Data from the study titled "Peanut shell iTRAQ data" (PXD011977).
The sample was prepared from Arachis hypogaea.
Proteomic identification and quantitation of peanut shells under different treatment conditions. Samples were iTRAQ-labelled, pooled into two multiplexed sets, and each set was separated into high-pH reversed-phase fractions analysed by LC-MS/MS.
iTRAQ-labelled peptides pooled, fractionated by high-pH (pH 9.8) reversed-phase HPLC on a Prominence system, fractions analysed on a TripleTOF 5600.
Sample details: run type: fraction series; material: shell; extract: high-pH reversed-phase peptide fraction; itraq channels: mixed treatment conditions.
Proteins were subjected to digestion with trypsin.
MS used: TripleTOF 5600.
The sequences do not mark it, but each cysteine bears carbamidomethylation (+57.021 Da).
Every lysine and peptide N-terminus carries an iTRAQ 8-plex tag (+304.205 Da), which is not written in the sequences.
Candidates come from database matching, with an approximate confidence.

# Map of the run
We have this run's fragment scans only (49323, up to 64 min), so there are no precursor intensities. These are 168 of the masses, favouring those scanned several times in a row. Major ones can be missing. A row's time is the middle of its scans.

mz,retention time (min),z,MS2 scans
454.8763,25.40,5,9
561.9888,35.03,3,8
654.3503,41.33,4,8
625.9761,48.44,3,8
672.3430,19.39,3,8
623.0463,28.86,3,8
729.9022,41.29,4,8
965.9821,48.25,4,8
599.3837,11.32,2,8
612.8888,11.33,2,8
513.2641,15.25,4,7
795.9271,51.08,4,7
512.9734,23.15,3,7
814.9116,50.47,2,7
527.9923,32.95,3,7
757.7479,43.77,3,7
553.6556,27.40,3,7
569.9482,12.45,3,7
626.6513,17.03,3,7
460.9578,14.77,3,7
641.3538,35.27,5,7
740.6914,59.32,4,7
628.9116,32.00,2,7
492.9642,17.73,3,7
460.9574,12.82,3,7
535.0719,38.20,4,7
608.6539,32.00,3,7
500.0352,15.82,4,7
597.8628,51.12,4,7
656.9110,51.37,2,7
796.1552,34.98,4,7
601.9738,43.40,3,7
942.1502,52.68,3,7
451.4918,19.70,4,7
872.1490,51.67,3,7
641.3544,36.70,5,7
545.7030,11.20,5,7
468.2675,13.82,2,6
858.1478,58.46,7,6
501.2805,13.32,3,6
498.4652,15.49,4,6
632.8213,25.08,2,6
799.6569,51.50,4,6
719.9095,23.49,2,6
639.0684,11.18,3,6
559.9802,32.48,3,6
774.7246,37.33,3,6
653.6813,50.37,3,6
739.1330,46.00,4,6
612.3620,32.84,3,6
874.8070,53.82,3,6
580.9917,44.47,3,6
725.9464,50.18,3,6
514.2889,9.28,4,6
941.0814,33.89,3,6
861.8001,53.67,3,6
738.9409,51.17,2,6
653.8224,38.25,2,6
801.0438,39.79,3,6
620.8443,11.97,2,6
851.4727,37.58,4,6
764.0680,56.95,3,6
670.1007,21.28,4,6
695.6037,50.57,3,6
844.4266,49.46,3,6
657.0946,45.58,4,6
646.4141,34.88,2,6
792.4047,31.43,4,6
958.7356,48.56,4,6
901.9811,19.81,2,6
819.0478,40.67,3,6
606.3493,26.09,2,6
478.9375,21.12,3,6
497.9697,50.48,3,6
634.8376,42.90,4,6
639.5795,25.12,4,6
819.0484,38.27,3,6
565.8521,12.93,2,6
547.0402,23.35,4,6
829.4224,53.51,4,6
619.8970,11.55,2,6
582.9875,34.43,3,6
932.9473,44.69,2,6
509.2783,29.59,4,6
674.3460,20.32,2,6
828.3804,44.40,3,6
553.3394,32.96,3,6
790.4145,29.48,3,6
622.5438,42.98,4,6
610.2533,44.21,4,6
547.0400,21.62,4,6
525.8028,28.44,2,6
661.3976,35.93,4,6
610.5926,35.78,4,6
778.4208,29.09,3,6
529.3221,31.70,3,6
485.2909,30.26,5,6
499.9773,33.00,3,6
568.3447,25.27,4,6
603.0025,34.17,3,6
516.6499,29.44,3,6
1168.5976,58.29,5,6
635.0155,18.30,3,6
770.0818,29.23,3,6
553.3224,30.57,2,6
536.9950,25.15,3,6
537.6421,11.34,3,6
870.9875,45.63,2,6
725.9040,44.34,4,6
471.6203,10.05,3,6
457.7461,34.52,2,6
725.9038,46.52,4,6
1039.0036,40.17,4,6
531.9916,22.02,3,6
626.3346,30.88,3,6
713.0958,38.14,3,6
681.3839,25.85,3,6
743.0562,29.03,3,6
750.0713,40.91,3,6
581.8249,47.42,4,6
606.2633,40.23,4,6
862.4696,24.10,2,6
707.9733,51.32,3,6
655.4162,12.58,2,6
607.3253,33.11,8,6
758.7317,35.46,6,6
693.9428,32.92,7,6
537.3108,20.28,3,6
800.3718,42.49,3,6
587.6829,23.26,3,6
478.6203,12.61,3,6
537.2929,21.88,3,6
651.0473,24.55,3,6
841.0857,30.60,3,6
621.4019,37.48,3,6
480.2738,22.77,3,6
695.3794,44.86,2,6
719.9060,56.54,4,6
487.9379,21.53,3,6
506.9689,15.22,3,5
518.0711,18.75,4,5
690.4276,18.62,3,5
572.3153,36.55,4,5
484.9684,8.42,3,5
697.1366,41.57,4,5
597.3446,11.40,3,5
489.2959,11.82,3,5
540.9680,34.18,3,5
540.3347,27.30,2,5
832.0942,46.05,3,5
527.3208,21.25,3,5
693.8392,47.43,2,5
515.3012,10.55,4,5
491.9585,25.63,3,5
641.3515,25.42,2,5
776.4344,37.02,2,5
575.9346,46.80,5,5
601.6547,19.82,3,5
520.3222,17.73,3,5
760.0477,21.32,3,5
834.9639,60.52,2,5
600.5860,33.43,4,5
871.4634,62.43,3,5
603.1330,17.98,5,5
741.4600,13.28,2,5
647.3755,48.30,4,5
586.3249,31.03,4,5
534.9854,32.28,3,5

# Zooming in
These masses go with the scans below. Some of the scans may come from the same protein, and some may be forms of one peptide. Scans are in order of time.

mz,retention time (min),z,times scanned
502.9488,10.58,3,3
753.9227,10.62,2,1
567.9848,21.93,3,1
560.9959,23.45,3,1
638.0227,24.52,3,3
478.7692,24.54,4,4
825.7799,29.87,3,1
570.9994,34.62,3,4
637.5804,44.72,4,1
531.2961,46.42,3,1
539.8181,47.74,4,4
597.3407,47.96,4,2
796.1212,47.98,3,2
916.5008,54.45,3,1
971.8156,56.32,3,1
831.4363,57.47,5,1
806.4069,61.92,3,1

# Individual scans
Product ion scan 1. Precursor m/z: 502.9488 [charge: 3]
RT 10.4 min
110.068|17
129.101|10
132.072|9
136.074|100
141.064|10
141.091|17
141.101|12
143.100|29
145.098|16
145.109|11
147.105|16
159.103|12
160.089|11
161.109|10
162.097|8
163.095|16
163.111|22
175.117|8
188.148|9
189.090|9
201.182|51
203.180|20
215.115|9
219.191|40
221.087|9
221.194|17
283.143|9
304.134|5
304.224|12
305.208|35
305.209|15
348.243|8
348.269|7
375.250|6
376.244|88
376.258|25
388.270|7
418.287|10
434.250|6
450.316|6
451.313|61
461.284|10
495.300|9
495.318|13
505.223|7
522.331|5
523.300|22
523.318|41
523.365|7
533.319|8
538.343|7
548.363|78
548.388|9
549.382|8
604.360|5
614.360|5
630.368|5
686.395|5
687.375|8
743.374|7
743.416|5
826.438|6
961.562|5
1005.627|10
Marked peaks: imm(Y) (136.074), b1 (376.244), y2 (548.363), y1 (451.313), b2 (523.318), cleaved tag (305.209), a2 (495.318), b5-H2O (826.438), b3 (686.395), b4 (743.416)
Likeliest peptide: AFYGTDPK
How sure: high
From: Allene oxide synthase (Ahy_A07g034371, A0A445CBQ5)

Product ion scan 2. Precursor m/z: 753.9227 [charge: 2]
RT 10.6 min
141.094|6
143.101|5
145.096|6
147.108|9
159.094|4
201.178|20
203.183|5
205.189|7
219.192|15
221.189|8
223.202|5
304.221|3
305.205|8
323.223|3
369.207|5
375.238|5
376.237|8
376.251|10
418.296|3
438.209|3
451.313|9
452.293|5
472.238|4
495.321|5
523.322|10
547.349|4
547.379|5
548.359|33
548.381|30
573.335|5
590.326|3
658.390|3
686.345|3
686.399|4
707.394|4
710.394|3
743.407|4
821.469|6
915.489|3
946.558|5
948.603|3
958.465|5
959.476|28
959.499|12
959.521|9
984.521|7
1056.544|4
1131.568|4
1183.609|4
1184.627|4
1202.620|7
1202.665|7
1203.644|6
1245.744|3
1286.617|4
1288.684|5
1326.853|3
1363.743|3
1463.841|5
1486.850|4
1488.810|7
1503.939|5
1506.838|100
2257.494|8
Same neutral mass as scan 1, at another charge and at about the same time. The peaks in common include scan 1's b1, b2, b4 and y1.
Marked peaks: parent (1506.838), y2 (548.381), b6 (959.476), b1 (376.251), b2 (523.322), y1 (451.313), y6 (984.521), y5 (821.469), a2 (495.321), b4 (743.407), b7 (1056.544), a3 (658.390)
Likeliest peptide: AFYGTDPK
How sure: high
From: Allene oxide synthase (Ahy_A07g034371, A0A445CBQ5)

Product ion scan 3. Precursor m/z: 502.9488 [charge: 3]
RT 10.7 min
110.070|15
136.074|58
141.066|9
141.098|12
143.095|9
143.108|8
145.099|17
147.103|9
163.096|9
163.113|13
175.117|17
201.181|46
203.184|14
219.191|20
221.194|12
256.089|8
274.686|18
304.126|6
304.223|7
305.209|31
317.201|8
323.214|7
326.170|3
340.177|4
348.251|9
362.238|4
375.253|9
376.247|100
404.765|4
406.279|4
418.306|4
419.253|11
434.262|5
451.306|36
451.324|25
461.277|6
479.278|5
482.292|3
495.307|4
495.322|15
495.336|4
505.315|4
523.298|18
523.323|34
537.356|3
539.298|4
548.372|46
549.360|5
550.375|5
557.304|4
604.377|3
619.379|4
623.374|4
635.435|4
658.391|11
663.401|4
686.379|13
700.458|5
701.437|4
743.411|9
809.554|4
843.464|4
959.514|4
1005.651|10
The same precursor as scan 1 and at about the same time. Recurring here: that scan's b1, b2, b3, b4, y1 and y2.
Marked peaks: b1 (376.247), imm(Y) (136.074), y2 (548.372), b2 (523.323), y1 (451.324), y2++ (274.686), a2 (495.322), b3 (686.379), a3 (658.391), b4 (743.411), a1 (348.251), y7-H2O++ (557.304), b2-H2O (505.315), y3 (663.401)
Likeliest peptide: AFYGTDPK
How sure: high
From: Allene oxide synthase (Ahy_A07g034371, A0A445CBQ5)

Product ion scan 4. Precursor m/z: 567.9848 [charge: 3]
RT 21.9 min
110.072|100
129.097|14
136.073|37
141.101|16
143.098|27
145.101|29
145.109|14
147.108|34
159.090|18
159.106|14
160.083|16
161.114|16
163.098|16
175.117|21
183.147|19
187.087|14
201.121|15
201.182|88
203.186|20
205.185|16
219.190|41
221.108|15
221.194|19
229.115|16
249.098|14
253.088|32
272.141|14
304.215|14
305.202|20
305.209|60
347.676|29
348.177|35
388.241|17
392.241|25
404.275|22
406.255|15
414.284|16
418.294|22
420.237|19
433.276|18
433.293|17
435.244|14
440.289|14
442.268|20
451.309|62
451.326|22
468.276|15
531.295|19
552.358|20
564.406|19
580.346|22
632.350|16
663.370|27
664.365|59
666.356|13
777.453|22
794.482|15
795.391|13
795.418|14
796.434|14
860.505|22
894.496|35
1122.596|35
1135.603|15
Marked peaks: imm(H) (110.072), cleaved tag (305.209), imm(Y) (136.073), y7 (894.496), b3++ M+1 (348.177), y9 (1122.596), b3++ (347.676), y1 (175.117), b1 (442.268), y4 (531.295), imm(W) (159.090), a1 (414.284), y5 (632.350), y6 (795.418), a3 (666.356)
Likeliest peptide: HHDLVYTLGWR as its M+1 isotope
How sure: high
From: Bacterial surface antigen (D15) domain-containing protein (Ahy_B07g088044, A0A444YDJ2)

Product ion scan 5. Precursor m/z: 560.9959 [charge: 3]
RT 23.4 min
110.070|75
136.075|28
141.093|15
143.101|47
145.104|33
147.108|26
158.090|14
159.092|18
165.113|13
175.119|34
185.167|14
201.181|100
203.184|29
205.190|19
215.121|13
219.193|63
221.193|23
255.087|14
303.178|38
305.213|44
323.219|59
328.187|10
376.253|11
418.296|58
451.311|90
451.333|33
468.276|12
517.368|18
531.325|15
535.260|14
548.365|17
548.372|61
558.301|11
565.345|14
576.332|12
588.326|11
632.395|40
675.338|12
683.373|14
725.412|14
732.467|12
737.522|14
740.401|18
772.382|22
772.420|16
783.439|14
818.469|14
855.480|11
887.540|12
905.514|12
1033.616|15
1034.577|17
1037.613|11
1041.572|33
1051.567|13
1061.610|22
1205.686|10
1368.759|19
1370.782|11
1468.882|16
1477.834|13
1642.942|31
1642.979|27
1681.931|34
Marked peaks: y1 (451.311), y2 (548.372), b1 (418.296), cleaved tag (305.213), b3 (632.395), b2 (517.368), b7 (1034.577), b6 (905.514)
Likeliest peptide: LVDVSSEVPK
How sure: fairly high
From: SAM-dependent MTase RsmB/NOP-type domain-containing protein (Ahy_A03g010620, A0A445DMY2)

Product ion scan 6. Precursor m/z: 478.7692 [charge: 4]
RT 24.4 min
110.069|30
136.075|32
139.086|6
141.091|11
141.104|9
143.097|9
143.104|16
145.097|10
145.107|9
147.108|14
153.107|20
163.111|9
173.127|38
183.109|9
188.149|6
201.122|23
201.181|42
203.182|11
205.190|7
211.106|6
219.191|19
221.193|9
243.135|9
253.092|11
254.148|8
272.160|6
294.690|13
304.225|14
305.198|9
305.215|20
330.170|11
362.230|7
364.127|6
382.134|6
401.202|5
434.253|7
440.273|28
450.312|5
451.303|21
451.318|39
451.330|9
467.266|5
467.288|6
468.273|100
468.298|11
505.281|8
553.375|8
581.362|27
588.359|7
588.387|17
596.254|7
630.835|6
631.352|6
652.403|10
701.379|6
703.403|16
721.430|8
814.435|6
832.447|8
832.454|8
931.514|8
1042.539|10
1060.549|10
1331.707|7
Marked peaks: b1 (468.273), y1 (451.318), internal SL-CO (173.127), imm(Y) (136.075), imm(H) (110.069), a1 (440.273), b2 (581.362), internal SL (201.122), cleaved tag (305.215), y2 (588.387), y3 (703.403), y2++ (294.690), internal DH (253.092), y6 (1060.549), b3 (652.403), y6-H2O (1042.539), internal LE (243.135), internal LAS-H2O (254.148), a2 (553.375), b4-H2O (721.430), y4 (832.447), y5 (931.514), y9 (1331.707), y8++ (630.835), internal EDH-H2O (364.127), y4-H2O (814.435), internal LAS (272.160), internal EDH (382.134), internal ASLE (401.202)
Likeliest peptide: YLASLEVEDHK
How sure: high
From: Uncharacterized protein (Ahy_A01g000080, A0A445EJD7)

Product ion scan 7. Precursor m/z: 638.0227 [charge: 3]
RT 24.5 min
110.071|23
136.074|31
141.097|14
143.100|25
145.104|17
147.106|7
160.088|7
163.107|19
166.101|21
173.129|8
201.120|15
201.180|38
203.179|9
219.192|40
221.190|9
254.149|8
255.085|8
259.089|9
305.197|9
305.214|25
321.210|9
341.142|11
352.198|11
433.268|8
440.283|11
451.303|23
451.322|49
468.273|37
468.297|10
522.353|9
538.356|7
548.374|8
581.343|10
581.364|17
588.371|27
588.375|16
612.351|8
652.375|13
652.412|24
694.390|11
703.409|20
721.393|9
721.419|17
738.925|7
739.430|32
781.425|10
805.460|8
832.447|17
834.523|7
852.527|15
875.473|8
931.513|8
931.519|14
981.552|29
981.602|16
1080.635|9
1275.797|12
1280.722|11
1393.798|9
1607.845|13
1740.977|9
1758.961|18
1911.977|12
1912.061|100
The same neutral mass as scan 6, at another charge and at about the same time. Shared peaks include that scan's b1, b2, y1, y2, y3, y4 and y5.
Marked peaks: parent (1912.061), y1 (451.322), b1 (468.273), b4 (739.430), imm(Y) (136.074), b6 (981.552), cleaved tag (305.214), imm(H) (110.071), y3 (703.409), b4-H2O (721.419), b2 (581.364), y4 (832.447), y2 (588.375), b5 (852.527), a1 (440.283), b7 (1080.635), y5 (931.513)
Likeliest peptide: YLASLEVEDHK
How sure: high
From: Uncharacterized protein (Ahy_A01g000080, A0A445EJD7)

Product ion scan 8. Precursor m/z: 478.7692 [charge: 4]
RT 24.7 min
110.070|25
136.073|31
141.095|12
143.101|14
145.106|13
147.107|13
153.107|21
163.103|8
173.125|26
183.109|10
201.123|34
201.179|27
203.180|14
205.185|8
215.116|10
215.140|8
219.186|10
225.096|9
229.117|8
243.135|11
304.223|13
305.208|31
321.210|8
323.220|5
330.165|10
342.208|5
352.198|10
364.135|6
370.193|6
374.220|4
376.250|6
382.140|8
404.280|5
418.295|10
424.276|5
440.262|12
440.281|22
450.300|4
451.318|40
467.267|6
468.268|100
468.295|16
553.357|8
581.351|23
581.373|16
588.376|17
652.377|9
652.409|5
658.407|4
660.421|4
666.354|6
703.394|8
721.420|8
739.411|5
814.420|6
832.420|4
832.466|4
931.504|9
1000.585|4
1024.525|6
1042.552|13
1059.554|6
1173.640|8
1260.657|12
The same precursor as scan 6 and at about the same time. Shared peaks include that scan's b1, b2, b3, y1, y2, y3 and y5.
Marked peaks: b1 (468.268), y1 (451.318), internal SL (201.123), cleaved tag (305.208), imm(Y) (136.073), internal SL-CO (173.125), imm(H) (110.070), b2 (581.351), a1 (440.281), y2 (588.376), y6-H2O (1042.552), y8 (1260.657), internal SLE (330.165), y3++ (352.198), internal SL-H2O (183.109), y5 (931.504), a2 (553.357), internal EV (229.117), y3 (703.394), b4-H2O (721.420), y7 (1173.640), y4-H2O (814.420), y9++ (666.354), b3 (652.409), b4 (739.411)
Likeliest peptide: YLASLEVEDHK
How sure: high
From: Uncharacterized protein (Ahy_A01g000080, A0A445EJD7)

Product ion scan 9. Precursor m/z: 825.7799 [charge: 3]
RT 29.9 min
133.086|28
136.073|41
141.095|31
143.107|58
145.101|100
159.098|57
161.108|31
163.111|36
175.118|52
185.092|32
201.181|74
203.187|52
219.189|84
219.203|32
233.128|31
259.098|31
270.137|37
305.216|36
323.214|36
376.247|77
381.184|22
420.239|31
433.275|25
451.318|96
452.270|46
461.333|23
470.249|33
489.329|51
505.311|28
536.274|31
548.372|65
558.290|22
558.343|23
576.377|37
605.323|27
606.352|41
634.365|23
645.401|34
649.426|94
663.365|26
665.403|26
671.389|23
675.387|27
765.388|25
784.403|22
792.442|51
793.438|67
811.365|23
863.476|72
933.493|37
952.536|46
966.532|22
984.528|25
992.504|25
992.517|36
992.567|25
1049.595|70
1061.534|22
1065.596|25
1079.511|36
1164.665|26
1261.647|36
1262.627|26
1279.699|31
Marked peaks: y1 (451.318), y3 (649.426), b1 (376.247), b6 (863.476), y7 (1049.595), a3 (548.372), b5 (792.442), b2 (489.329), y6 (952.536), b3 (576.377), b7 (992.517), b10-H2O (1261.647), a2 (461.333), b8-H2O (1061.534)
Likeliest peptide: ALSSEAESLSFPSSEPTK
How sure: fairly high
From: Allene oxide synthase (Ahy_A07g034371, A0A445CBQ5)

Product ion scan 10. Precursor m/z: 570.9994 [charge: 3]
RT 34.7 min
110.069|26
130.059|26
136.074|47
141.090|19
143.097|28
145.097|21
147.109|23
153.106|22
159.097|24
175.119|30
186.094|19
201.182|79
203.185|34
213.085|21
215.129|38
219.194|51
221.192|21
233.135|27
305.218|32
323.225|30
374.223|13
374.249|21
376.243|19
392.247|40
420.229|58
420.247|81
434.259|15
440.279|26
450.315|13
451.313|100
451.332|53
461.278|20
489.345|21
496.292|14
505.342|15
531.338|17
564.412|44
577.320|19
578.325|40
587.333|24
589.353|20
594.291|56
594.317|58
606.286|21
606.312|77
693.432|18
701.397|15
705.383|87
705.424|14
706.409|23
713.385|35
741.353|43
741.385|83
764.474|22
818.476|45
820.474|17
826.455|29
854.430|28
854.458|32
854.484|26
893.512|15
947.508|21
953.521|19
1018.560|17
Marked peaks: y1 (451.313), b3 (705.383), b1 (420.247), b2 (606.312), b4 (818.476), y2 (564.412), a1 (392.247), a2 (578.325), y4 (764.474), b5 (947.508), y3 (693.432), b6 (1018.560), y5 (893.512), y4-NH3++ (374.223)
Likeliest peptide: DWVIEAELK
How sure: high
From: Bacterial surface antigen (D15) domain-containing protein (Ahy_B07g088044, A0A444YDJ2)

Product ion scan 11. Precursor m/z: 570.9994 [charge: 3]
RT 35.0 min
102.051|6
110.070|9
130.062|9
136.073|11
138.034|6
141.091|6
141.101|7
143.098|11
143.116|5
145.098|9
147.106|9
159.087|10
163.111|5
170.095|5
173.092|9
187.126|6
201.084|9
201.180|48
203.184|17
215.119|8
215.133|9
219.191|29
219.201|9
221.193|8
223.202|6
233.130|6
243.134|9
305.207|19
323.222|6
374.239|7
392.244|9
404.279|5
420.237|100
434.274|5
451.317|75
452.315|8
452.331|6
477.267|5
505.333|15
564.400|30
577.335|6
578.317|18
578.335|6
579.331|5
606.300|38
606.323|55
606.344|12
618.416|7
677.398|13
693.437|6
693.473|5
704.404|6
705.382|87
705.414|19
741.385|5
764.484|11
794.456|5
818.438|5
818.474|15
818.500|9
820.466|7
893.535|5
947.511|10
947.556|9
Same precursor as scan 10 and at about the same time. Recurring here: scan 10's b2, b3, b4, b5, y1, y2, y3 and y4.
Marked peaks: b1 (420.237), b3 (705.382), y1 (451.317), b2 (606.323), y2 (564.400), a2 (578.317), b4 (818.474), a3 (677.398), y4 (764.484), b5 (947.511), internal IE (243.134), a1 (392.244), y3 (693.437), y5 (893.535)
Likeliest peptide: DWVIEAELK
How sure: high
From: Bacterial surface antigen (D15) domain-containing protein (Ahy_B07g088044, A0A444YDJ2)

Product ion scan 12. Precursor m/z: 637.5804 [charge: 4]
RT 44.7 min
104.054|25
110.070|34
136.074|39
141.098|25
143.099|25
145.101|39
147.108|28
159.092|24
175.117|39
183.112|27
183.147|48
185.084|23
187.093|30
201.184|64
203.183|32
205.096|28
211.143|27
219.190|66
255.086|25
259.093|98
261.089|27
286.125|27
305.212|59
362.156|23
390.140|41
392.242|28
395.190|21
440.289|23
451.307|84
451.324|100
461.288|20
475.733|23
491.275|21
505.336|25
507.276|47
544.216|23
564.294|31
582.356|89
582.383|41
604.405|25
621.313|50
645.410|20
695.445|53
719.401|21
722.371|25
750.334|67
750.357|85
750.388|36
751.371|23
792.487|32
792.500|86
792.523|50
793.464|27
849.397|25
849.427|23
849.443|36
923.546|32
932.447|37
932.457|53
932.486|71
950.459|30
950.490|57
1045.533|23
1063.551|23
Marked peaks: y1 (451.324), y2 (582.356), y4 (792.500), b5 (750.357), cleaved tag (305.212), b7-H2O (932.457), y3 (695.445), b4 (621.313), b2 (507.276), y5 (923.546), b3 (564.294), b7 (950.459), b1 (392.242), imm(M) (104.054), b6 (849.427), b8 (1063.551), b8-H2O (1045.533)
Likeliest peptide: SN[Deamidated]GGEVTIATMEEMPLMK
How sure: high
From: Allene oxide synthase (Ahy_A07g034371, A0A445CBQ5)

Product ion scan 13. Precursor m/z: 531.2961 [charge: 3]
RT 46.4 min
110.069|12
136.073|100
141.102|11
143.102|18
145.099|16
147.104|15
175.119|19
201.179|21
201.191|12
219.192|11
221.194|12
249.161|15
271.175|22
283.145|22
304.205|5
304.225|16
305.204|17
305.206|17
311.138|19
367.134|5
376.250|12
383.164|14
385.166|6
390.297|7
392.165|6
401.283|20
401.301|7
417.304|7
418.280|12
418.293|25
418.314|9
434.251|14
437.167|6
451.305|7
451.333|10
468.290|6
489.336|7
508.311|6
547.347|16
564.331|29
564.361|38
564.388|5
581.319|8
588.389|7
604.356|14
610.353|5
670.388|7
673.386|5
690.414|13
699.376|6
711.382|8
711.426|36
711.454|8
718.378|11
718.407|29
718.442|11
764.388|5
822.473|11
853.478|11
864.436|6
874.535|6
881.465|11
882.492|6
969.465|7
Marked peaks: imm(Y) (136.073), y4 (564.361), y5 (711.426), b4 (718.407), b1 (418.293), y2-NH3 (271.175), y3 (401.283), y1 (175.119), b2 (547.347), b3 (604.356), a4 (690.414), b5 (881.465), a5 (853.478), a1 (390.297), b5-NH3 (864.436)
Likeliest peptide: LEGNYFYILR
How sure: high
From: Bacterial surface antigen (D15) domain-containing protein (Ahy_B07g088044, A0A444YDJ2)

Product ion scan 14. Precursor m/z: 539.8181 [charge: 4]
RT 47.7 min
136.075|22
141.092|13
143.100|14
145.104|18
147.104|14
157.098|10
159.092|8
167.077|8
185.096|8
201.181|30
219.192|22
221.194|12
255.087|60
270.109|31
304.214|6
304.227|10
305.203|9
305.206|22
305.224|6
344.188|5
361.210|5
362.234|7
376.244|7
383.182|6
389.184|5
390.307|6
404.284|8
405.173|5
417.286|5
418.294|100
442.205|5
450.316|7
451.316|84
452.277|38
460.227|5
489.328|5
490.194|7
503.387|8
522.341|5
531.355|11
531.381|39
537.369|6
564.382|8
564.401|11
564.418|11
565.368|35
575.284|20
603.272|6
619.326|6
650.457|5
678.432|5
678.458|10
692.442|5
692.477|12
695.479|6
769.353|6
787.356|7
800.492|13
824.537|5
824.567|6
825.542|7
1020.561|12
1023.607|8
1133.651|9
Marked peaks: b1 (418.294), y1 (451.316), b2 (531.381), internal PGD (270.109), imm(Y) (136.075), b5 (800.492), b7 (1020.561), y2 (564.401), b8 (1133.651), y7 (1023.607), a2 (503.387), internal PGDYG (490.194), a1 (390.307), internal PGDYGL (603.272), internal PSFG (389.184)
Likeliest peptide: IIPGDYGLPSFGAIK
How sure: high
From: a variant or close relative of Allene oxide synthase (Ahy_A07g034371, A0A445CBQ5)

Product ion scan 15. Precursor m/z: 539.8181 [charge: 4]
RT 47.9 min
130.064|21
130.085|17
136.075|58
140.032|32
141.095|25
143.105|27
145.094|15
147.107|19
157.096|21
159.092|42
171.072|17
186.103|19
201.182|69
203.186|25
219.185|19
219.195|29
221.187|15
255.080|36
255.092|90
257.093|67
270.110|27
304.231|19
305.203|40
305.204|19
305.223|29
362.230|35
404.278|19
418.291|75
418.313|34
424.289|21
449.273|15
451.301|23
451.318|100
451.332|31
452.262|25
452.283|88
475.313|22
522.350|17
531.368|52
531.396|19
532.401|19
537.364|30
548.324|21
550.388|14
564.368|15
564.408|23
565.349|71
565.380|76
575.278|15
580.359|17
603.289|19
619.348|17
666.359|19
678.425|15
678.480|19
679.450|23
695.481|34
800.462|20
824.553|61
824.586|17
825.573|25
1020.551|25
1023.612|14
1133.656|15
The same precursor as scan 14 and at about the same time. Recurring here: that scan's b1, b7, b8, y1, y2 and y7.
Marked peaks: y1 (451.318), b1 (418.291), imm(Y) (136.075), b7 (1020.551), y2 (564.408), b8 (1133.656), y7 (1023.612)
Likeliest peptide: IIPGDYGLPSFGAIK
How sure: fairly high
From: a variant or close relative of Allene oxide synthase (Ahy_A07g034371, A0A445CBQ5)

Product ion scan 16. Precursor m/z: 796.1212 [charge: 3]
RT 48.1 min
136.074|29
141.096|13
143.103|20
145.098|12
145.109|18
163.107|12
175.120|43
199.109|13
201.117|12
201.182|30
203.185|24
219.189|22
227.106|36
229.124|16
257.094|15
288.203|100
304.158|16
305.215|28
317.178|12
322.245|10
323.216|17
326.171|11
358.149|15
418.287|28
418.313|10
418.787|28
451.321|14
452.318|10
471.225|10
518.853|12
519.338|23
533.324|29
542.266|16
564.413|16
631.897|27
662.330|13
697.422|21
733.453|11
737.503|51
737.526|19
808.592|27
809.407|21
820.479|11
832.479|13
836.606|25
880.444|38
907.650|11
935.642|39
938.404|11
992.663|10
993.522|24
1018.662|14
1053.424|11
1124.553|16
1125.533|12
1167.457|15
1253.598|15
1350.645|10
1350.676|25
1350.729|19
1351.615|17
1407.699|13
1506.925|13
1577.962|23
Marked peaks: y2 (288.203), b1 (737.503), y1 (175.120), b3 (935.642), y7 (880.444), cleaved tag (305.215), b2++ (418.787), b6++ (631.897), a2 (808.592), y8 (993.522), b9 (1577.962), y6 (809.407), b7++ (697.422), y9 (1124.553), internal PEMLA (542.266), y10 (1253.598), b8 (1506.925), y5 (662.330), internal TP (199.109), b4++ (518.853), a3 (907.650), internal PEML (471.225), y11 (1350.645)
Likeliest peptide: KVVTPEMLAFMQDLR
How sure: high
From: Phosphomannomutase (A0A1N7TA48)

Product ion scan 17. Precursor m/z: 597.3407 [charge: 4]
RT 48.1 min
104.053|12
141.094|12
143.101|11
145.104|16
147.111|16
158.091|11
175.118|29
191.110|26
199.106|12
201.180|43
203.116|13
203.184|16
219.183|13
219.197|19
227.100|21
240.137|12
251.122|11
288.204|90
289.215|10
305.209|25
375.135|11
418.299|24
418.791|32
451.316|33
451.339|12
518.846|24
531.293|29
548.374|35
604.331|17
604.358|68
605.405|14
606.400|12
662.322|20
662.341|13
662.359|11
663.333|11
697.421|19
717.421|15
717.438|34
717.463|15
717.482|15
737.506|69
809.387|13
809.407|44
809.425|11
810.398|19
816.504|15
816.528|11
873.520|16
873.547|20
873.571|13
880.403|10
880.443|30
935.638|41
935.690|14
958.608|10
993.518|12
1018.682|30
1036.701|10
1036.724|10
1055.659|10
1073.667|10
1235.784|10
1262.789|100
The same neutral mass as scan 16, in a different charge state and at about the same time. Shared peaks include scan 16's b4++, b7++, y1, y2, y5, y6, y7 and y8.
Marked peaks: b6 (1262.789), y2 (288.204), b1 (737.506), y6 (809.407), b3 (935.638), b2++ (418.791), y7 (880.443), b4-H2O (1018.682), y1 (175.118), y4 (531.293), b4++ (518.846), internal PE (227.100), y5 (662.322), b7++ (697.421), y8 (993.518), internal TP (199.106), imm(M) (104.053), y1-NH3 (158.091), internal MQD (375.135), b4 (1036.701)
Likeliest peptide: KVVTPEMLAFMQDLR
How sure: high
From: Phosphomannomutase (A0A1N7TA48)

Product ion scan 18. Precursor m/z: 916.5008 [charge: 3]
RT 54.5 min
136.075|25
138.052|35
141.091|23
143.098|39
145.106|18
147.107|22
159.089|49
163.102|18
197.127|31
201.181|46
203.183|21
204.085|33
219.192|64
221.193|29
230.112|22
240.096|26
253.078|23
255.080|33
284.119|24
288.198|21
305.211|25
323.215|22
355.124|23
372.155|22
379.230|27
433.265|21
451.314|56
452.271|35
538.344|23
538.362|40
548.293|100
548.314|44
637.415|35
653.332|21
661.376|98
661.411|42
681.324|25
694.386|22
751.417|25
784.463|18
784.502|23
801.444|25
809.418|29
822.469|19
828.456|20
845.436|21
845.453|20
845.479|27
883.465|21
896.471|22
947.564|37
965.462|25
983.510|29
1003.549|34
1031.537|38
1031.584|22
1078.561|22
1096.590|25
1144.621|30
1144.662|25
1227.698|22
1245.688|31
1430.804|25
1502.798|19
Marked peaks: b2 (548.293), b3 (661.376), y1 (451.314), imm(W) (159.089), b6 (1031.537), y3 (637.415), a6 (1003.549), b8 (1245.688), b7 (1144.621), cleaved tag (305.211), imm(Y) (136.075), y2 (538.344), b1 (433.265), b5 (845.453), y10 (1502.798)
Likeliest peptide: QDLPSWLTQQDLAYFVSK
How sure: high
From: soluble epoxide hydrolase (Ahy_B06g080999, A0A444YJW9)

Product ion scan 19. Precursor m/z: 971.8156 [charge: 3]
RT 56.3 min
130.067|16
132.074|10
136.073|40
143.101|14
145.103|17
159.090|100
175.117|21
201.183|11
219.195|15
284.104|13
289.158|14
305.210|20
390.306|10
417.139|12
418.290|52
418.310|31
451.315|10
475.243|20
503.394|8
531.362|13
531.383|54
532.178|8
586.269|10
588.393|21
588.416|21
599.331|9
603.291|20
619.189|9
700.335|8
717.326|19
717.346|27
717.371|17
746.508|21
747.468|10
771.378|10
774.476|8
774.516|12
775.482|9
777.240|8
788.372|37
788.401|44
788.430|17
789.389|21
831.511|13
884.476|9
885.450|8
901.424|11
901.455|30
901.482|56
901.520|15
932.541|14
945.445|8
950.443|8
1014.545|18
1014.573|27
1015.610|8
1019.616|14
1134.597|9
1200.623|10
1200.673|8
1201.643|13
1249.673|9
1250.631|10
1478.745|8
Marked peaks: imm(W) (159.090), b2 (531.383), b1 (418.290), imm(Y) (136.073), y6 (788.372), y7 (901.455), y5 (717.346), y1 (175.117), b3 (588.393), y4 (603.291), cleaved tag (305.210), y3 (475.243), y8 (1014.545), b6 (932.541), y2 (289.158), b5 (831.511), a1 (390.306), y9 (1200.623), y4-NH3 (586.269), b8 (1134.597), a2 (503.394), b4 (774.476), y11 (1478.745)
Likeliest peptide: LIGWGTSDDGEDYWLLANQWNR
How sure: high
From: Peptidase C1A papain C-terminal domain-containing protein (Ahy_A06g027243, A0A445CN03)

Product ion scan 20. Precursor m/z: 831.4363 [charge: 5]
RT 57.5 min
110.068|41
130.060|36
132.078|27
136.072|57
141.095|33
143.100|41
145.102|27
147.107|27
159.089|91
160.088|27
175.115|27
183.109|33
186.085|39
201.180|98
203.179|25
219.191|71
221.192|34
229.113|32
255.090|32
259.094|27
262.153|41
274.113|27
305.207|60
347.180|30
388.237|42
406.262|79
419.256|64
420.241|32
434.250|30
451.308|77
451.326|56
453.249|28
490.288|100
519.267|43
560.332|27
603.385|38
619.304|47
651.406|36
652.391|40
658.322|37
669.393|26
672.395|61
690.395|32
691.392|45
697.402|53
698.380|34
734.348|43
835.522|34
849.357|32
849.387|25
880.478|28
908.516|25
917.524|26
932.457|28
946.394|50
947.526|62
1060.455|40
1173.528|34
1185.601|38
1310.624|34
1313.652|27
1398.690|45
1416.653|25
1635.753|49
Marked peaks: b2 (490.288), imm(W) (159.089), b1 (419.256), b6 (947.526), b4-H2O (672.395), y5 (619.304), y2 (262.153), b3 (603.385), b4 (690.395)
Likeliest peptide: NALSWALENLADKGDTFYIIHINPNDLDESR
How sure: low
From: UspA domain-containing protein (Ahy_A02g006994, A0A445AJS0), if the peptide is right

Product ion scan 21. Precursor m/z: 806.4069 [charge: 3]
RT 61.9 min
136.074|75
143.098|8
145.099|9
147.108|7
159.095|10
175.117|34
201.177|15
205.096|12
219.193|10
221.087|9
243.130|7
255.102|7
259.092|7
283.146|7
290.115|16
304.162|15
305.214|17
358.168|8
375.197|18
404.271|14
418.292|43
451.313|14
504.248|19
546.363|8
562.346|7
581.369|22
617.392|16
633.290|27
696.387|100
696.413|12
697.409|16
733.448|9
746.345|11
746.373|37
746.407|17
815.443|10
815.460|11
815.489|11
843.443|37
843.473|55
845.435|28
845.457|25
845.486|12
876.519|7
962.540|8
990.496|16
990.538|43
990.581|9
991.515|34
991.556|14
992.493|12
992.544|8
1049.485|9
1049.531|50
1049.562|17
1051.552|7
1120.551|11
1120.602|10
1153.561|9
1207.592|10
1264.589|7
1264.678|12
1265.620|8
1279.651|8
Marked peaks: b3 (696.387), imm(Y) (136.074), y9 (1049.531), b5 (990.538), b1 (418.292), y6 (746.373), b4 (843.443), y1 (175.117), y7 (845.435), y5 (633.290), b2 (581.369), y4 (504.248), y3 (375.197), cleaved tag (305.214), y2 (304.162), y8 (992.493), internal GF (205.096), a4 (815.460), y10 (1120.551), y11 (1207.592), b8-H2O (1279.651), y3-NH3 (358.168), internal EE (259.092)
Likeliest peptide: LYDFFYGSAGFVLEEAER
How sure: high
From: Allene oxide synthase (Ahy_A07g034371, A0A445CBQ5)

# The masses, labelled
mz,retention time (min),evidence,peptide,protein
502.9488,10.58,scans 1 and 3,AFYGTDPK,Allene oxide synthase (A0A445CBQ5)
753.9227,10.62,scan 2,AFYGTDPK,Allene oxide synthase (A0A445CBQ5)
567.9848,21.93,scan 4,HHDLVYTLGWR as its M+1 isotope,Bacterial surface antigen (D15) domain-containing protein (A0A444YDJ2)
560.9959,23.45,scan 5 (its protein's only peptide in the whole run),LVDVSSEVPK,SAM-dependent MTase RsmB/NOP-type domain-containing protein (A0A445DMY2) (rests on one peptide)
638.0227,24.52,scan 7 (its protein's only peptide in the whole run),YLASLEVEDHK,Uncharacterized protein (A0A445EJD7) (rests on one peptide)
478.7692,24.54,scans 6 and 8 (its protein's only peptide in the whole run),YLASLEVEDHK,Uncharacterized protein (A0A445EJD7) (rests on one peptide)
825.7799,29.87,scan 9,ALSSEAESLSFPSSEPTK,Allene oxide synthase (A0A445CBQ5)
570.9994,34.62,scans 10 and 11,DWVIEAELK,Bacterial surface antigen (D15) domain-containing protein (A0A444YDJ2)
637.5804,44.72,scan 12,SN[Deamidated]GGEVTIATMEEMPLMK,Allene oxide synthase (A0A445CBQ5)
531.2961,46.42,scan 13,LEGNYFYILR,Bacterial surface antigen (D15) domain-containing protein (A0A444YDJ2)
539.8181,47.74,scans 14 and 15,IIPGDYGLPSFGAIK,a variant or close relative of Allene oxide synthase (A0A445CBQ5)
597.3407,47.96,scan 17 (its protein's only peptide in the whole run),KVVTPEMLAFMQDLR,Phosphomannomutase (A0A1N7TA48) (rests on one peptide)
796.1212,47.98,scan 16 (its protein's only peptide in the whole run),KVVTPEMLAFMQDLR,Phosphomannomutase (A0A1N7TA48) (rests on one peptide)
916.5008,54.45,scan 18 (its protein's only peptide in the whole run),QDLPSWLTQQDLAYFVSK,soluble epoxide hydrolase (A0A444YJW9) (rests on one peptide)
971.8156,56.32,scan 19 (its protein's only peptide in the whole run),LIGWGTSDDGEDYWLLANQWNR,Peptidase C1A papain C-terminal domain-containing protein (A0A445CN03) (rests on one peptide)
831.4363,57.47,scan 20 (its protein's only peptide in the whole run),NALSWALENLADKGDTFYIIHINPNDLDESR (uncertain),"UspA domain-containing protein (A0A445AJS0), if the peptide is right (rests on one peptide)"
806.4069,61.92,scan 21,LYDFFYGSAGFVLEEAER,Allene oxide synthase (A0A445CBQ5)

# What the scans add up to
- Scans 1, 2, 3, 9, 12, 14, 15 and 21: 5 peptides of Allene oxide synthase (Ahy_A07g034371, A0A445CBQ5) or of its close relatives.
- Scans 4, 10, 11 and 13: 3 peptides of Bacterial surface antigen (D15) domain-containing protein (Ahy_B07g088044, A0A444YDJ2). These scans cover residues 88-96, 251-261 and 498-507 of its 526 residues.